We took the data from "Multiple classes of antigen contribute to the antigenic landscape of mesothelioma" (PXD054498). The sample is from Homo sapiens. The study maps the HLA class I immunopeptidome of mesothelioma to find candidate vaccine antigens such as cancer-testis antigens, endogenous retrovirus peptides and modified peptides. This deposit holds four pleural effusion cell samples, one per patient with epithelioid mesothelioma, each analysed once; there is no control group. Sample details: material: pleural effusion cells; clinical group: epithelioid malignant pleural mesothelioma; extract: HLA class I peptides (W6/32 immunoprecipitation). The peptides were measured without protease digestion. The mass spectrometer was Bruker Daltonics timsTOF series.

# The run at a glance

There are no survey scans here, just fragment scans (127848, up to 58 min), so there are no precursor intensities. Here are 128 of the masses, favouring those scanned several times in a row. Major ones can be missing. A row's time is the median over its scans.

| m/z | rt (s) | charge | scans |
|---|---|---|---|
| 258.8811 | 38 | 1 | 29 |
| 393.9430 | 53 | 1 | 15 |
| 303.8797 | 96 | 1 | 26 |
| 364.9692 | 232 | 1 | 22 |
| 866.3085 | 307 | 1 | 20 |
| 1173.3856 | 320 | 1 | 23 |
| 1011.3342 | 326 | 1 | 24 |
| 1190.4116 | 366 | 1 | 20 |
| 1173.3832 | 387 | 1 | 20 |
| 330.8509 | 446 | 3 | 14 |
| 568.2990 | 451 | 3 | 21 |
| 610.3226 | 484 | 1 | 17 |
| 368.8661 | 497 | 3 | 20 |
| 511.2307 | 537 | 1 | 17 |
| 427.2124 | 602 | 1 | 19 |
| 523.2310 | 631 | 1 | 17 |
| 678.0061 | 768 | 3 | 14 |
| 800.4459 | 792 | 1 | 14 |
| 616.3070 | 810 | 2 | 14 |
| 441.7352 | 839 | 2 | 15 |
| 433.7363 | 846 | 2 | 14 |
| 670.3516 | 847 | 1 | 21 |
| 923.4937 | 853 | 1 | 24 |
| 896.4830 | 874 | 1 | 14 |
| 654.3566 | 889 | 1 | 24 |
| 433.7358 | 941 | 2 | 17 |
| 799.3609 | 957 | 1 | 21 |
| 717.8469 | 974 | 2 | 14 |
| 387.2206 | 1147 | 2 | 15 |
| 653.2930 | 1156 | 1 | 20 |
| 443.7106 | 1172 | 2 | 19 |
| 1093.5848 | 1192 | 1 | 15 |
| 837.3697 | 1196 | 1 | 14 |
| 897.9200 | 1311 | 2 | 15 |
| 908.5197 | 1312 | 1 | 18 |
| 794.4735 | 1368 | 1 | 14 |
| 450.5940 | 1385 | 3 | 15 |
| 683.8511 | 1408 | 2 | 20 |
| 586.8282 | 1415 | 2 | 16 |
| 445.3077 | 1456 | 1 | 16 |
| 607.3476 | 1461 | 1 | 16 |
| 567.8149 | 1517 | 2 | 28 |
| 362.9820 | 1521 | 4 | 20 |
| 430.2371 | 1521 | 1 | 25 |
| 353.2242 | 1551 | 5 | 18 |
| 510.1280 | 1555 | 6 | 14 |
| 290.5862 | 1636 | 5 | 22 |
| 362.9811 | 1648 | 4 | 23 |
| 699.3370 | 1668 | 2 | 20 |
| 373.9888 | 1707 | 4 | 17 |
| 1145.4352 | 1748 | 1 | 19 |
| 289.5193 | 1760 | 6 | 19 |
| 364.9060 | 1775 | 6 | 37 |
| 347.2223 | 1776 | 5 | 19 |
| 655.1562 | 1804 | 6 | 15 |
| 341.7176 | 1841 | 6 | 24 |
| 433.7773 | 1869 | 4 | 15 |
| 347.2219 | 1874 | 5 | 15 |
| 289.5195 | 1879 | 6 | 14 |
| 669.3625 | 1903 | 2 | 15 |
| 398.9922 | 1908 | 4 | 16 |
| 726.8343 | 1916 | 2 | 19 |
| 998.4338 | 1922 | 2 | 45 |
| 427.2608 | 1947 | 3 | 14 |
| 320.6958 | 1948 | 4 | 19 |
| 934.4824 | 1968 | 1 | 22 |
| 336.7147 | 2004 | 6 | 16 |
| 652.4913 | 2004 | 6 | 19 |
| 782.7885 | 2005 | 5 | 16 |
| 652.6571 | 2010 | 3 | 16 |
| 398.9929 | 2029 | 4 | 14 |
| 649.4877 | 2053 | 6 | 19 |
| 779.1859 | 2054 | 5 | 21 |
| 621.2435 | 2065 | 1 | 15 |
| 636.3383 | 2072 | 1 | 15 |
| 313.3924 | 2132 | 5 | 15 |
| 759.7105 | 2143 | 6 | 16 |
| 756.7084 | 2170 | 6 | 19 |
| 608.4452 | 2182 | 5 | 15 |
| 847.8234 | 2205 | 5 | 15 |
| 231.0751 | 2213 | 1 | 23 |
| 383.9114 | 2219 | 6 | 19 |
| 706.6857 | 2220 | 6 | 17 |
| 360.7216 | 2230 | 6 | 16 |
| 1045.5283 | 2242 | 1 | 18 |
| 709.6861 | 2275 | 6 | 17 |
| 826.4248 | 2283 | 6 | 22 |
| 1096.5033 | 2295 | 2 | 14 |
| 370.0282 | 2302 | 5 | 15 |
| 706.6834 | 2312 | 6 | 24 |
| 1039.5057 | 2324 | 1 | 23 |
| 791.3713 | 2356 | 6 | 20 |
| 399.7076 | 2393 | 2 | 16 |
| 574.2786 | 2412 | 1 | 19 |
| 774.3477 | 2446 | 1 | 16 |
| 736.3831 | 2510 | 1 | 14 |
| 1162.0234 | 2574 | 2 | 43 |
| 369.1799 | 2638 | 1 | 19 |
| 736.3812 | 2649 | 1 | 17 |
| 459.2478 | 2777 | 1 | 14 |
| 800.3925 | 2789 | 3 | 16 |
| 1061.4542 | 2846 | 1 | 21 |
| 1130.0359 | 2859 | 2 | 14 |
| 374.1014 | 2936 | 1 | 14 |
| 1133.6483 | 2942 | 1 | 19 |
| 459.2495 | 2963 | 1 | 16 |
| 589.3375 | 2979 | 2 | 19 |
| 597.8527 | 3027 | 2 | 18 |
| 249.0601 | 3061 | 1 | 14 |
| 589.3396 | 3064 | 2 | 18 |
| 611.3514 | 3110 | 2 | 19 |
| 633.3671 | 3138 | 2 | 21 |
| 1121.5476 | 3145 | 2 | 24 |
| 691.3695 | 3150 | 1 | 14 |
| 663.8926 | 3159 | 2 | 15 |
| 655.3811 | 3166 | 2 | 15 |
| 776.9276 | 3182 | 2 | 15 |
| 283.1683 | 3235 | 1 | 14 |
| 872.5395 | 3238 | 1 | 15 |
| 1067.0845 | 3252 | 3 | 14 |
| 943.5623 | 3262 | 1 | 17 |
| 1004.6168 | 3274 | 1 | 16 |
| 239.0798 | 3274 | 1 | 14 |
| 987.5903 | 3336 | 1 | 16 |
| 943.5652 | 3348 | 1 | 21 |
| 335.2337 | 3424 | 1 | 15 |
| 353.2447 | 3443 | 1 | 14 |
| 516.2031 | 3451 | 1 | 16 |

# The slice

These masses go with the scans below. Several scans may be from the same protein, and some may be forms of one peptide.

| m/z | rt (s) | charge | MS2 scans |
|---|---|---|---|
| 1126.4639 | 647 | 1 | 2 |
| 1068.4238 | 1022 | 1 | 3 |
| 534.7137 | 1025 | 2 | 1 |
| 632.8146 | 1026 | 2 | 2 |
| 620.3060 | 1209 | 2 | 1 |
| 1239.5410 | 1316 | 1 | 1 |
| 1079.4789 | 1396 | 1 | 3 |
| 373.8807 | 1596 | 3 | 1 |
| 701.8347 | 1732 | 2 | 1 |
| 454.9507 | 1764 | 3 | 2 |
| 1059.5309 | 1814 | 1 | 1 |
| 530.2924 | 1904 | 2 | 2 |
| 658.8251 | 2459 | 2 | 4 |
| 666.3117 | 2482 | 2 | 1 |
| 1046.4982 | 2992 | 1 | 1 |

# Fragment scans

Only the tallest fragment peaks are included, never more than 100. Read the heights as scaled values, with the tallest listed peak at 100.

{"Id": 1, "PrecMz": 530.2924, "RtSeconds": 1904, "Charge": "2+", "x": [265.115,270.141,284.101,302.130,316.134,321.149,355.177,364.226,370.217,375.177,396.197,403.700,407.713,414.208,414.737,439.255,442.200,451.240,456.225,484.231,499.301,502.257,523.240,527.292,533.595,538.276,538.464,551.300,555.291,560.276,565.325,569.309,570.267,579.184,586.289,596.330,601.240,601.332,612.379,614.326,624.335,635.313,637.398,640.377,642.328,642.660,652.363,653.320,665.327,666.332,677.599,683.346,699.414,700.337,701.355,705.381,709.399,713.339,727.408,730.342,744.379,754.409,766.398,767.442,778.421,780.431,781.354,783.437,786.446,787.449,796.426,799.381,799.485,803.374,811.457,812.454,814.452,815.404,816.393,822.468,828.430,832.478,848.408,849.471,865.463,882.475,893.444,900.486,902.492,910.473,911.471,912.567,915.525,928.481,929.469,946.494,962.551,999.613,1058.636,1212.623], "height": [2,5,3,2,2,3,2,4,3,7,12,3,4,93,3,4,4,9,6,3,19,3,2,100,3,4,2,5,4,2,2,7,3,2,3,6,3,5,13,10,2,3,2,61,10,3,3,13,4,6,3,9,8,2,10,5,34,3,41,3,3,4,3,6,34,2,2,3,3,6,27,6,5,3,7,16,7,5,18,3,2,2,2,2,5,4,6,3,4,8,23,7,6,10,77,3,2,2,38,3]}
Candidate: LYHIISSNL
Probability: 99%
Interpreted peaks:
527.29 → b4
414.21 → b3
929.47 → y8-17
640.38 → b5
727.41 → b6
709.40 → b6-18
796.43 → b7-18
911.47 → b8-17
499.30 → a4
612.38 → a5
396.20 → b3-18
928.48 → b8
910.47 → b8-18
699.41 → a6
814.45 → b7
456.23 → b8-17(2+)
364.23 → internal HII
786.45 → a7
783.44 → y7
900.49 → a8
766.40 → y7-17
946.49 → y8

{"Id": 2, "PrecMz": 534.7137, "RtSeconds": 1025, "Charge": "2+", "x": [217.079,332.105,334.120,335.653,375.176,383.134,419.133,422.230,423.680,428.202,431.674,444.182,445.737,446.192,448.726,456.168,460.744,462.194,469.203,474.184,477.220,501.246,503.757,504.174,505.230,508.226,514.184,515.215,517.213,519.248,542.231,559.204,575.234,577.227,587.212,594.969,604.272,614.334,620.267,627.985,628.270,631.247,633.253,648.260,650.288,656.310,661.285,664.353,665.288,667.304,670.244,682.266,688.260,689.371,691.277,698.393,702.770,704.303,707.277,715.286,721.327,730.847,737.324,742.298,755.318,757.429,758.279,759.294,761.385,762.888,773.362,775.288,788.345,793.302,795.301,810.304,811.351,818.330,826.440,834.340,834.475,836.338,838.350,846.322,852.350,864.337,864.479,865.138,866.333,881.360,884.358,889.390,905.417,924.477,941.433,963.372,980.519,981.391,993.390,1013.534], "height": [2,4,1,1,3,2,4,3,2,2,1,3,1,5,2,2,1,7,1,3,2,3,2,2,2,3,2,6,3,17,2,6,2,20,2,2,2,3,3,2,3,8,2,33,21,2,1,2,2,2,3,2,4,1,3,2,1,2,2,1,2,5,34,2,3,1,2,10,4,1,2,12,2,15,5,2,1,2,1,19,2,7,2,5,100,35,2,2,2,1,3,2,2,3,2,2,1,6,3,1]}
Candidate: SEDSMKDAW
Probability: 99%
Interpreted peaks:
852.35 → y7
864.34 → b8
737.32 → y6
650.29 → y5
834.34 → y7-18
519.25 → y4
793.30 → b7
775.29 → b7-18
462.19 → internal DSMK
836.34 → a8
981.39 → y8
846.32 → b8-18
332.11 → b3
419.13 → b4
501.25 → y4-18
963.37 → y8-18
633.25 → y5-17
217.08 → b2

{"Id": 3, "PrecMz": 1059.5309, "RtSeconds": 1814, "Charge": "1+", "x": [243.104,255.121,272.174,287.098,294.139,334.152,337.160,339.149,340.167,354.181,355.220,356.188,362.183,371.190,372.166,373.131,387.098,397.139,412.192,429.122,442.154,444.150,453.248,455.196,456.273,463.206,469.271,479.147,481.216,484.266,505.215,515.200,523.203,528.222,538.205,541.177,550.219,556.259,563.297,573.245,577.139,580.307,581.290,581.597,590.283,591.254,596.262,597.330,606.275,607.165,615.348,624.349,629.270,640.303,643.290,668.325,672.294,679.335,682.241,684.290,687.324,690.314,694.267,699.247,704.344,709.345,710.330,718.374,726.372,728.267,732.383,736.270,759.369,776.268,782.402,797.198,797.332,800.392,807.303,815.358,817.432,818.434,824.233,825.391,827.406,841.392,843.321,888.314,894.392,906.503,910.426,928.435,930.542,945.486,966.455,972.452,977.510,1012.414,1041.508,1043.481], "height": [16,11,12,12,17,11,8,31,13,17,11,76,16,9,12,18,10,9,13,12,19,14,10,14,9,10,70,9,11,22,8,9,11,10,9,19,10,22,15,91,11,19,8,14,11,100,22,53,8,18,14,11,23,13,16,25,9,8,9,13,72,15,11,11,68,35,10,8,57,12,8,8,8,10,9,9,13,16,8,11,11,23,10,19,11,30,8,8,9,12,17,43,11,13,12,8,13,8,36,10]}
Candidate: NQLLQEDSL
Probability: 99%
Interpreted peaks:
591.25 → y5
573.25 → y5-18
356.19 → b3
687.32 → y6-17
469.27 → b4
704.34 → y6
726.37 → b6
597.33 → b5
928.44 → b8
1041.51 → precursor-18
709.35 → b6-17
841.39 → b7
484.27 → internal LLQE
580.31 → b5-17
373.13 → internal QED
910.43 → b8-18
243.10 → b2
800.39 → y7-17
945.49 → y8
817.43 → y7
334.15 → y3
463.21 → y4
371.19 → internal LQE

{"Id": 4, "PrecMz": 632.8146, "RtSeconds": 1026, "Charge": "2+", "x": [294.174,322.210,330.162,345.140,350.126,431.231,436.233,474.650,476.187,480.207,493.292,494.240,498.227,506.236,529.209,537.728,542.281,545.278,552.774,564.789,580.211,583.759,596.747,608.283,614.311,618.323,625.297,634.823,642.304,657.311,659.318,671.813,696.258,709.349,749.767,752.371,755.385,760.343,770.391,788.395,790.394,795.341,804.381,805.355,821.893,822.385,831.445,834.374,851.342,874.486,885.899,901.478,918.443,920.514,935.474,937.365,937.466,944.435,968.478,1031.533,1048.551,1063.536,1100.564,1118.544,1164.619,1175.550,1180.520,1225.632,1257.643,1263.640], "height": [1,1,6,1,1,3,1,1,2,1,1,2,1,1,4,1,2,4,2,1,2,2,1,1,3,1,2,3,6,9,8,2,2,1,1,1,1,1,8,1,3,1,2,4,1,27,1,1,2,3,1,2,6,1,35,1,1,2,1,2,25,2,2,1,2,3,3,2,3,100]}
Candidate: SEILYNNHKF
Probability: 99%
Interpreted peaks:
935.47 → y7
822.39 → y6
1048.55 → y8
659.32 → y5
642.30 → y5-17
918.44 → y7-17
330.16 → b3
545.28 → y4
805.36 → y6-17
529.21 → internal YNNH
431.23 → y3
1031.53 → y8-17
494.24 → internal NNHK
834.37 → b7
294.17 → y2

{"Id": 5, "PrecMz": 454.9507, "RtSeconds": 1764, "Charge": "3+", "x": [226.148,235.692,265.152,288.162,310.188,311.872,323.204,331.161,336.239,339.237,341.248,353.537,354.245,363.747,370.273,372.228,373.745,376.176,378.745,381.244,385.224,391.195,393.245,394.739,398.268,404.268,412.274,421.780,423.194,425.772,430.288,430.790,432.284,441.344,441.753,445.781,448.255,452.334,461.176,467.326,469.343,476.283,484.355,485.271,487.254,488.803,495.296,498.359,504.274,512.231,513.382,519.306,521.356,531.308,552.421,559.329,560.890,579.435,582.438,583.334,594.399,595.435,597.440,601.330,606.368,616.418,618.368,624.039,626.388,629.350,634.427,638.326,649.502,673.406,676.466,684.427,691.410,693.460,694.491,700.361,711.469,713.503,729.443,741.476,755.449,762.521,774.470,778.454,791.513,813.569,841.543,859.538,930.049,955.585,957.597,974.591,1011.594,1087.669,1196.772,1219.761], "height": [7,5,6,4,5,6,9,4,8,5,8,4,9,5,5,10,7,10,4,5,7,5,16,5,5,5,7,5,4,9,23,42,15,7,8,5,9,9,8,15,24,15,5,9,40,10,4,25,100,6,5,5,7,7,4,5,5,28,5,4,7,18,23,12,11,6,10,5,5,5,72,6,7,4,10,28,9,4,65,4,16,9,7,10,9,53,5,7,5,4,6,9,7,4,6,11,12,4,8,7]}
Candidate: KFIDPKKIKVF
Probability: 99%
Interpreted peaks:
504.27 → b4
634.43 → y5
694.49 → internal PKKIKV
762.52 → y6
487.25 → b4-17
469.34 → internal KIKV
430.29 → y7(2+)
393.25 → y3
476.28 → a4
467.33 → internal PKKI
601.33 → b5
974.59 → y8
372.23 → b3-17
354.25 → internal PKK
341.25 → internal IKV
729.44 → b6
265.15 → y2
421.78 → y7-17(2+)
370.27 → internal KKI
583.33 → b5-18
1087.67 → y9

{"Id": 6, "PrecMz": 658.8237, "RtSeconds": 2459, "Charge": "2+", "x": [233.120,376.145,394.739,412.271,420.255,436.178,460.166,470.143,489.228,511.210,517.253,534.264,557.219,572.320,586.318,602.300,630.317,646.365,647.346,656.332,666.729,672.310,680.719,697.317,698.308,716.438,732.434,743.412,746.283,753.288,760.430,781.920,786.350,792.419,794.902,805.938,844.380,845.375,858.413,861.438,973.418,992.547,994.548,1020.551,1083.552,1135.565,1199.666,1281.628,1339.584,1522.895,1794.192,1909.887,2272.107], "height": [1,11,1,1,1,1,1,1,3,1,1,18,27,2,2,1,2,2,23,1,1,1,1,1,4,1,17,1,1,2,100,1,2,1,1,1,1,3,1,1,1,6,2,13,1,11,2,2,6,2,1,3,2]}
Candidate: RYVDILPYDY
Probability: 99%
Interpreted peaks:
760.43 → b6
557.22 → y4
647.35 → b5
534.26 → b4
732.43 → a6
1020.55 → b8
376.15 → internal PYD
1135.57 → b9
992.55 → a8
489.23 → internal LPYD
630.32 → b5-17
743.41 → b6-17
460.17 → y3

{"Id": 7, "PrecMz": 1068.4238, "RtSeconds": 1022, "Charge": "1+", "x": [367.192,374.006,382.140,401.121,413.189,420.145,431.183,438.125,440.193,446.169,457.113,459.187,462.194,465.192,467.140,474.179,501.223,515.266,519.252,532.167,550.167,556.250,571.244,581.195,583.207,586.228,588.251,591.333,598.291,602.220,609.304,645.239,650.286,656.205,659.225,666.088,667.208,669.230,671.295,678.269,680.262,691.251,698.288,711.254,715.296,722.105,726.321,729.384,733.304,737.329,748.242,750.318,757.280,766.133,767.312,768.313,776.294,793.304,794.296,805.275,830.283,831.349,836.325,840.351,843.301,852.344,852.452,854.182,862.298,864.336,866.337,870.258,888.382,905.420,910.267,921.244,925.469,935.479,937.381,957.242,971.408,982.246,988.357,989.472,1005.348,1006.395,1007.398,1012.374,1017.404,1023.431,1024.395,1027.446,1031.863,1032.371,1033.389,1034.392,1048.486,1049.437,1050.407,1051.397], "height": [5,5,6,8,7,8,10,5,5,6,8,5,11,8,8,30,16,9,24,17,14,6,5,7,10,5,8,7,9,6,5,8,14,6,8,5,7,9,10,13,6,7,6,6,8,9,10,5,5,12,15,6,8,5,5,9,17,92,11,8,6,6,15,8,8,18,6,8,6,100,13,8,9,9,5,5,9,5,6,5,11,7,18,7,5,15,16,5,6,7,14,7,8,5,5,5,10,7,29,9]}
Same neutral mass as scan 2, at another charge and at about the same time. Recurring here: that scan's b7, b8, y4, y5, y6 and y7.
Candidate: SEDSMKDAW
Probability: 99%
Interpreted peaks:
864.34 → b8
793.30 → b7
1050.41 → precursor-18
519.25 → y4
852.34 → y7
532.17 → b5-18
776.29 → b7-17
501.22 → y4-18
650.29 → y5
550.17 → b5
678.27 → b6
737.33 → y6
462.19 → internal DSMK
794.30 → b7+i
1051.40 → precursor-17
401.12 → b4-18

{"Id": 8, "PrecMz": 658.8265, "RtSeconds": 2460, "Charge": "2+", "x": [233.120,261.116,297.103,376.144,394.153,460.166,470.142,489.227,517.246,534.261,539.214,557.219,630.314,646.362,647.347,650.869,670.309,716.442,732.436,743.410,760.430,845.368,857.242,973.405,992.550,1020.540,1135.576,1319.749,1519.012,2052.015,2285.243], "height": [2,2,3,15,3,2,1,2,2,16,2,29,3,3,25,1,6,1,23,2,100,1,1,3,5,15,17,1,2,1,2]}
The same precursor as scan 6 and at about the same time. The peaks in common include that scan's b4, b5, b6, b8, b9, y3 and y4.
Candidate: RYVDILPYDY
Probability: 99%
Interpreted peaks:
760.43 → b6
557.22 → y4
647.35 → b5
732.44 → a6
1135.58 → b9
534.26 → b4
376.14 → internal PYD
1020.54 → b8
670.31 → y5
992.55 → a8
630.31 → b5-17
297.10 → y2
261.12 → internal PY
489.23 → internal LPYD
460.17 → y3
539.21 → y4-18
743.41 → b6-17

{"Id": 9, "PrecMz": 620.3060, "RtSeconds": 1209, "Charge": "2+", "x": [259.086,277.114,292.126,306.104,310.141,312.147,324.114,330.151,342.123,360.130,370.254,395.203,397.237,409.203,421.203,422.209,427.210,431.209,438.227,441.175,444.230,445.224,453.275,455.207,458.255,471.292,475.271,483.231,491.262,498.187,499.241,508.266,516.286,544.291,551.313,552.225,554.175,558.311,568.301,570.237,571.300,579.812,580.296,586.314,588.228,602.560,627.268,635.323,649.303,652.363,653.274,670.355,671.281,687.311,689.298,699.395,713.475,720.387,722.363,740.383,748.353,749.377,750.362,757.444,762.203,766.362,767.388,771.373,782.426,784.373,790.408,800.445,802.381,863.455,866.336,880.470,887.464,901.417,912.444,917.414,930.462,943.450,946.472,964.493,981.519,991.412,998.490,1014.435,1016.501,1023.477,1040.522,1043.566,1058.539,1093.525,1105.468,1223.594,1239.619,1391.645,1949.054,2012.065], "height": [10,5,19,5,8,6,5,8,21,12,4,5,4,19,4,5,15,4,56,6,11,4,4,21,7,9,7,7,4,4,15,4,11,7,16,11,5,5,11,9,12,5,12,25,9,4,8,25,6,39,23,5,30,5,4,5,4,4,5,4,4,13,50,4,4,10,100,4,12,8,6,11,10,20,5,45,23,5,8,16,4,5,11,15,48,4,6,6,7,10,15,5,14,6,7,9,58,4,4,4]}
Candidate: EETLDTIKQY
Probability: 99%
Interpreted peaks:
767.39 → y6
438.23 → y3
750.36 → y6-17
981.52 → y8
880.47 → y7
652.36 → y5
671.28 → b6-18
635.32 → y5-17
342.12 → b3-18
455.21 → b4-18
863.46 → y7-17
292.13 → y2-18
551.31 → y4
1040.52 → b9-18
964.49 → y8-17
1058.54 → b9
749.38 → y6-18
360.13 → b3
802.38 → b7
259.09 → b2
471.29 → internal TIKQ
570.24 → b5-18
588.23 → b5
310.14 → y2
912.44 → b8-18
784.37 → b7-18
458.26 → internal DTIK
1093.53 → y9-17
930.46 → b8
689.30 → b6
491.26 → y8(2+)
421.20 → y3-17
431.21 → internal TLDT

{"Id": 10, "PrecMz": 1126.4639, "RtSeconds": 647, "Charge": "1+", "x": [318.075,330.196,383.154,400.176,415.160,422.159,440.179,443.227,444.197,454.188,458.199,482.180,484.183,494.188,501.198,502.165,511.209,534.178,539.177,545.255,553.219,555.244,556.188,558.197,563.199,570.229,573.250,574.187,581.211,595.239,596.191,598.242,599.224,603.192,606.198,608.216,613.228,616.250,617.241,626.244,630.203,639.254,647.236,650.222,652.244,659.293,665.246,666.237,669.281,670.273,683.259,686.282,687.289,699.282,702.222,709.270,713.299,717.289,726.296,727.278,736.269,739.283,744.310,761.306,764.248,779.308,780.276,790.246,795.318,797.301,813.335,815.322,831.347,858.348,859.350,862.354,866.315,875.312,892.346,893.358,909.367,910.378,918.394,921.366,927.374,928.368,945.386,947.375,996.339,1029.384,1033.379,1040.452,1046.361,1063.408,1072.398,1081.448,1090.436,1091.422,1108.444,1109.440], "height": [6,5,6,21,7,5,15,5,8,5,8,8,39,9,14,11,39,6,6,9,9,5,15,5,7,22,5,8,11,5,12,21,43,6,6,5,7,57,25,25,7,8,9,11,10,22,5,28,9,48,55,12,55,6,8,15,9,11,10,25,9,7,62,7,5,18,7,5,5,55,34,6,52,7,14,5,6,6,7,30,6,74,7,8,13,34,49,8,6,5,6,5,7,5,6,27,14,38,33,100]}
Candidate: SEINGDAGSNY
Probability: 99%
Interpreted peaks:
1109.44 → precursor-17
910.38 → y9
744.31 → b8
616.25 → b6
797.30 → y8
687.29 → b7
683.26 → y7
831.35 → b9
945.39 → b10
670.27 → b7-17
599.22 → b6-17
511.21 → y5
928.37 → b10-17
813.34 → b9-18
1108.44 → precursor-18
893.36 → y9-17
666.24 → y7-17
727.28 → b8-17
626.24 → y6
659.29 → a7
400.18 → internal INGD
598.24 → b6-18
779.31 → y8-18
440.18 → y4
927.37 → b10-18
726.30 → b8-18
669.28 → b7-18
494.19 → y5-17
444.20 → b4
780.28 → y8-17
383.15 → y3
665.25 → y7-18
422.16 → y4-18
608.22 → y6-18

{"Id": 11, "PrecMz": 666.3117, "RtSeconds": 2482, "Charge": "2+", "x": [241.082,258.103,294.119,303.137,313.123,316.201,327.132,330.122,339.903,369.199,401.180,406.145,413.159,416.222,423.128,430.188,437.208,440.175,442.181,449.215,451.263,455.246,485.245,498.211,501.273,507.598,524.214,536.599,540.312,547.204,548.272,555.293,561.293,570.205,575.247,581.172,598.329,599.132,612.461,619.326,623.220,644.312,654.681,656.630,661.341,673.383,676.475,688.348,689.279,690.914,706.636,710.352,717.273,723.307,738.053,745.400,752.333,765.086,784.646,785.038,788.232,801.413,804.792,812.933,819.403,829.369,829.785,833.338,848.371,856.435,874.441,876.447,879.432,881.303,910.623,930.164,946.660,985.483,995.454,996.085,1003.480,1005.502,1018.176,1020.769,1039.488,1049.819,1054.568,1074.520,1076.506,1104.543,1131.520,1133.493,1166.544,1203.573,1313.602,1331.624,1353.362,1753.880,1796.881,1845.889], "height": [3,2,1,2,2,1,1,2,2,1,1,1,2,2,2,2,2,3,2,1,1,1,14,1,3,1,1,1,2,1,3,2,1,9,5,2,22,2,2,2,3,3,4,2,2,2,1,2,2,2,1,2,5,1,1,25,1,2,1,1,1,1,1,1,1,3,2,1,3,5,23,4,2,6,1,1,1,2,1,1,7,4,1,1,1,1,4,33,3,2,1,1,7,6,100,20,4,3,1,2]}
Candidate: QEAEEFLYRF
Probability: 99%
Interpreted peaks:
1074.52 → y8
745.40 → y5
874.44 → y6
598.33 → y4
1331.62 → precursor
485.25 → y3
570.21 → b5-17
1166.54 → b9
1003.48 → y7
1203.57 → y9
717.27 → b6-17
856.44 → y6-18
829.37 → b7-18
241.08 → b2-17
440.18 → b4-18
985.48 → y7-18
330.12 → internal EAE
258.10 → b2

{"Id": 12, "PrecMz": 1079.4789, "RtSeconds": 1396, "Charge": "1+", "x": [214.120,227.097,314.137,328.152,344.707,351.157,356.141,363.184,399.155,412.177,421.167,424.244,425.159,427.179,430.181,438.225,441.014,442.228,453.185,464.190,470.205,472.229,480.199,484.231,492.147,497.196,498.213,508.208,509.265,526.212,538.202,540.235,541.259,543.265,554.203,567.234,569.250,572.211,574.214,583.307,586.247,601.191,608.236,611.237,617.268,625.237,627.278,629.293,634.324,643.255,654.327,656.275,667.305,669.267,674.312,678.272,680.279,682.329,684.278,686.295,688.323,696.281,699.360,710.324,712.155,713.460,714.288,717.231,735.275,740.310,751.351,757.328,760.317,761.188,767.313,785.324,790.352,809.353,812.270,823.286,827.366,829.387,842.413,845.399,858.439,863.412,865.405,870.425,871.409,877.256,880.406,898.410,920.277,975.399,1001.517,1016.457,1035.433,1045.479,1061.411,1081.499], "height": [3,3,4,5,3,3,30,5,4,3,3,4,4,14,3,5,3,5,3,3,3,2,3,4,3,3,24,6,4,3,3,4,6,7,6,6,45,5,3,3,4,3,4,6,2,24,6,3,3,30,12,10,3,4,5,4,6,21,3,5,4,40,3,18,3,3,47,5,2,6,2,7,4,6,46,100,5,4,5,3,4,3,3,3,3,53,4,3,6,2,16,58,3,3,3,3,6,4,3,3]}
Candidate: SEPEEAAALY
Probability: 99%
Interpreted peaks:
785.32 → b8
898.41 → b9
863.41 → y8
714.29 → b7
767.31 → b8-18
569.25 → internal PEEAAA
696.28 → b7-18
643.26 → b6
356.14 → internal EPE
625.24 → b6-18
498.21 → internal PEEAA
880.41 → b9-18
427.18 → internal PEEA
757.33 → a8
554.20 → b5-18
572.21 → b5
686.30 → a7
314.14 → b3
845.40 → y8-18
870.43 → a9
214.12 → internal AAA
227.10 → internal EP

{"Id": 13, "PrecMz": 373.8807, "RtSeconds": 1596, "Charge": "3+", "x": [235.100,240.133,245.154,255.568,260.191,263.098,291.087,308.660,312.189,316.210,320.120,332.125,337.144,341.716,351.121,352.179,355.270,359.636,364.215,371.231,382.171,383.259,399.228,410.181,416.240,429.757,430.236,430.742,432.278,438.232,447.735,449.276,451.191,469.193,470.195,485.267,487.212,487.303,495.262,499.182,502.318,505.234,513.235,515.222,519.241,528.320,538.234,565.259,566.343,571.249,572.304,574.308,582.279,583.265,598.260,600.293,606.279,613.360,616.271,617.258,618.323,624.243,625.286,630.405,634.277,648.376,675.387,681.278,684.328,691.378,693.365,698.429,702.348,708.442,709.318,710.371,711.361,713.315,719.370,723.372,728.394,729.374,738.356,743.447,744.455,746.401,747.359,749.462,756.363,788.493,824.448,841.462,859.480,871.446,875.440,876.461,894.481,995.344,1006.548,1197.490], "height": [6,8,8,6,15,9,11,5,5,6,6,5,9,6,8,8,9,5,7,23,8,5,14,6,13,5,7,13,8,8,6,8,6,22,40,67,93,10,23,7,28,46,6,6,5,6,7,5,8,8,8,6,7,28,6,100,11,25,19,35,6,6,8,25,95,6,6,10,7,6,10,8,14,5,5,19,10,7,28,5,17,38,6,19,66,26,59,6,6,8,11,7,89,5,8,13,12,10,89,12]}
Candidate: IFDNKEIKL
Probability: 99%
Interpreted peaks:
600.29 → b5-18
487.21 → internal DNKE
859.48 → y7
1006.55 → y8
485.27 → internal NKEI
744.46 → y6
747.36 → b6
505.23 → internal FDNK
719.37 → a6
502.32 → y4
630.41 → y5
495.26 → y8-17(2+)
371.23 → internal KEI
260.19 → y2
355.27 → y3-18
841.46 → y7-18
364.22 → y6-17(2+)
430.24 → y7(2+)
618.32 → b5

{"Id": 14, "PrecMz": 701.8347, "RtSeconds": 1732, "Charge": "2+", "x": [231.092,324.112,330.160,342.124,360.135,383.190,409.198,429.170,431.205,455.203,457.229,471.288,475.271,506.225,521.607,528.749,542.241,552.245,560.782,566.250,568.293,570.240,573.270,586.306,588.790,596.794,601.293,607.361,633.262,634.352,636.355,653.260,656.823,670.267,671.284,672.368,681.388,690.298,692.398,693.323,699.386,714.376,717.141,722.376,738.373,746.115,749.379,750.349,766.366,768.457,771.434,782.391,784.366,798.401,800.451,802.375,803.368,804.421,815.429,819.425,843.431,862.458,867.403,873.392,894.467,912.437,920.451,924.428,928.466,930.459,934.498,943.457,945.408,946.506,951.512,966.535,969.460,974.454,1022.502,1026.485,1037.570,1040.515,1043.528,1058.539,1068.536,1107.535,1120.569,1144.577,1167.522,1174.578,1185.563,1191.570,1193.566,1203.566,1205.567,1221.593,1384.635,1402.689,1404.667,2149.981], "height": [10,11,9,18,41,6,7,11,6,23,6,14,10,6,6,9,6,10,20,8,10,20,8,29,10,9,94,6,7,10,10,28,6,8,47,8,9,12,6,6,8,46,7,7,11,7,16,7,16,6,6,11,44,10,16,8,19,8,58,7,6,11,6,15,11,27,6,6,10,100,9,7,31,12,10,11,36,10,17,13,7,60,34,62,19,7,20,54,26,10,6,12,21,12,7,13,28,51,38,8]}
Against scan 9, this peptide measures about 163.06 Da heavier. Recurring here: scan 9's b3, b7, b8 and b9. Shifted by that mass: scan 9's y3 to 601.29 (y4 here), y4 to 714.38 (y5 here), y5 to 815.43 (y6 here), y7 to 1043.53 (y8 here), y8 to 1144.58 (y9 here).
Candidate: EETLDTIKQYY
Probability: 99%
Interpreted peaks:
930.46 → b8
601.29 → y4
1058.54 → b9
1040.52 → b9-18
815.43 → y6
1144.58 → y9
671.28 → b6-18
714.38 → y5
784.37 → b7-18
360.14 → b3
1043.53 → y8
455.20 → b4-18
570.24 → b5-18
342.12 → b3-18
471.29 → internal TIKQ
1221.59 → b10
1026.49 → y8-17
1203.57 → b10-18
231.09 → a2
798.40 → y6-17
330.16 → internal TLD
802.38 → b7
457.23 → b8-17(2+)
431.21 → internal TLDT
693.32 → precursor-17(2+)

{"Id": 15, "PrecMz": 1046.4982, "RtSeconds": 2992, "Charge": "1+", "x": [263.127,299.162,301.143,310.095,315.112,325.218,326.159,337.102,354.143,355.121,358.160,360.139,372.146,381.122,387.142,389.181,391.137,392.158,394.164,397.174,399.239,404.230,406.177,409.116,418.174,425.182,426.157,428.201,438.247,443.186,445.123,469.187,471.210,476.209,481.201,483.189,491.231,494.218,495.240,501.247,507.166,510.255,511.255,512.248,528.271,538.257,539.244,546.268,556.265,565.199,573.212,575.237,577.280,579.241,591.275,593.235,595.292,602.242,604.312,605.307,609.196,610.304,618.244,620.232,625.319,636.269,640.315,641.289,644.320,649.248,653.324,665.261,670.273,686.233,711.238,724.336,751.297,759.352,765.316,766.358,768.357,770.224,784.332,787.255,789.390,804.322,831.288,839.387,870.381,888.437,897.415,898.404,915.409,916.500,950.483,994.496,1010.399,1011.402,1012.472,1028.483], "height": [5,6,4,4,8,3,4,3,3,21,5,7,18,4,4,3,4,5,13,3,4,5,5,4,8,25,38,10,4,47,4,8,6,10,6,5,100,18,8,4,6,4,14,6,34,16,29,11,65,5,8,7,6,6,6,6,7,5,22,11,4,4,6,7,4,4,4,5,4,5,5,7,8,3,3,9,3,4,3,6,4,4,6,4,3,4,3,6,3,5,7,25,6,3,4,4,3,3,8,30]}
Candidate: QENALPMML
Probability: 99%
Interpreted peaks:
491.23 → y4
556.27 → b5
443.19 → b4
426.16 → b4-17
528.27 → a5
1028.48 → precursor-18
539.24 → b5-17
425.18 → b4-18
604.31 → y5
372.15 → b3
538.26 → b5-18
605.31 → y5+i
360.14 → internal PMM
766.36 → b7-18
915.41 → b8
653.32 → b6
625.32 → a6
789.39 → y7

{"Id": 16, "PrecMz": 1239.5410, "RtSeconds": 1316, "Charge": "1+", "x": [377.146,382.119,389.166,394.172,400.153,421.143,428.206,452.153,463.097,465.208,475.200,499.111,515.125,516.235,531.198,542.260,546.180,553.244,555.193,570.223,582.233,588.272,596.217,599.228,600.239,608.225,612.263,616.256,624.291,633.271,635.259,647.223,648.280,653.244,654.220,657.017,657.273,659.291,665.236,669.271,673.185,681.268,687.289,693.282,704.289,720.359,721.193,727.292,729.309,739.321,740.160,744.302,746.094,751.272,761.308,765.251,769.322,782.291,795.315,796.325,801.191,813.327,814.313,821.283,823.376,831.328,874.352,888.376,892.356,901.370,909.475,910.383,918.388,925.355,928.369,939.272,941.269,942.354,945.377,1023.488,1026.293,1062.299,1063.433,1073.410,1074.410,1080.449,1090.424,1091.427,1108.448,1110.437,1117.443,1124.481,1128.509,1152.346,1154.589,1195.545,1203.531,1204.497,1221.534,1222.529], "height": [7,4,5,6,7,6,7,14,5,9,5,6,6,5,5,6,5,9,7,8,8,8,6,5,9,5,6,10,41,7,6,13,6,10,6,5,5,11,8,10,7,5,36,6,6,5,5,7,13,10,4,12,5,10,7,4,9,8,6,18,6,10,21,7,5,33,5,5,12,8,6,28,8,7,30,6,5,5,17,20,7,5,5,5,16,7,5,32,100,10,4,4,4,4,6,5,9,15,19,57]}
Relative to scan 10, the neutral mass is about 113.08 Da heavier. Shared peaks include that scan's b6, b7, b8, b9 and b10. Shifted by that mass: that scan's y4 to 553.24 (y5 here), y5 to 624.29 (y6 here), y6 to 739.32 (y7 here), y7 to 796.33 (y8 here), y8 to 910.38 (y9 here).
Candidate: SEINGDAGSNYI
Probability: 99%
Interpreted peaks:
1108.45 → b11
1222.53 → precursor-17
624.29 → y6
687.29 → b7
831.33 → b9
1091.43 → b11-17
928.37 → b10-17
910.38 → y9
814.31 → b9-17
1023.49 → y10
1221.53 → precursor-18
796.33 → y8
945.38 → b10
744.30 → b8
892.36 → y9-18
659.29 → a7
669.27 → b7-18
616.26 → b6
739.32 → y7
813.33 → b9-18
553.24 → y5
727.29 → b8-17
1080.45 → a11
599.23 → b6-17
1090.42 → b11-18

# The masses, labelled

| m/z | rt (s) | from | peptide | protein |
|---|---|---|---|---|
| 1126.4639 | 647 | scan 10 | SEINGDAGSNY | PTPRC |
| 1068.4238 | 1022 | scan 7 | SEDSMKDAW | NCF2 |
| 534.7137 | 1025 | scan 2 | SEDSMKDAW | NCF2 |
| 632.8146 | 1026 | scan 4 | SEILYNNHKF | PTPRC |
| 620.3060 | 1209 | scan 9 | EETLDTIKQY | DDX19A (or a close relative) |
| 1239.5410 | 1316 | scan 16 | SEINGDAGSNYI | PTPRC |
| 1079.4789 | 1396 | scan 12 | SEPEEAAALY | APEH |
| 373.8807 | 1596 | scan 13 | IFDNKEIKL | PTPRC |
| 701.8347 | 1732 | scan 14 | EETLDTIKQYY | DDX19A (or a close relative) |
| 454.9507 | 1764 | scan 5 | KFIDPKKIKVF | DDX19A (or a close relative) |
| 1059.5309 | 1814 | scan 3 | NQLLQEDSL | PSME2 |
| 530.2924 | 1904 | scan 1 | LYHIISSNL | PSME2 |
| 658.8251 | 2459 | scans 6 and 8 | RYVDILPYDY | PTPRC |
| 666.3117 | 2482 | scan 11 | QEAEEFLYRF | PSME2 |
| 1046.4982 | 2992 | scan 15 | QENALPMML | DDX19A |

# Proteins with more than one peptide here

- Scans 1, 3 and 11: 3 peptides of Proteasome activator complex subunit 2 (PSME2, Q9UL46). These scans cover residues 26-35, 44-52 and 216-224 of its 239 residues.
- Scans 4, 6, 8, 10, 13 and 16: 5 peptides of Receptor-type tyrosine-protein phosphatase C (PTPRC, P08575). These scans cover residues 348-356, 369-378, 682-691 and 697-708 of its 1306 residues.
- Scans 5, 9, 14 and 15: 4 peptides of ATP-dependent RNA helicase DDX19A (DDX19A, Q9NUU7). These scans cover residues 118-126, 228-238 and 300-310 of its 478 residues. 3 of the peptides could also come from a close relative.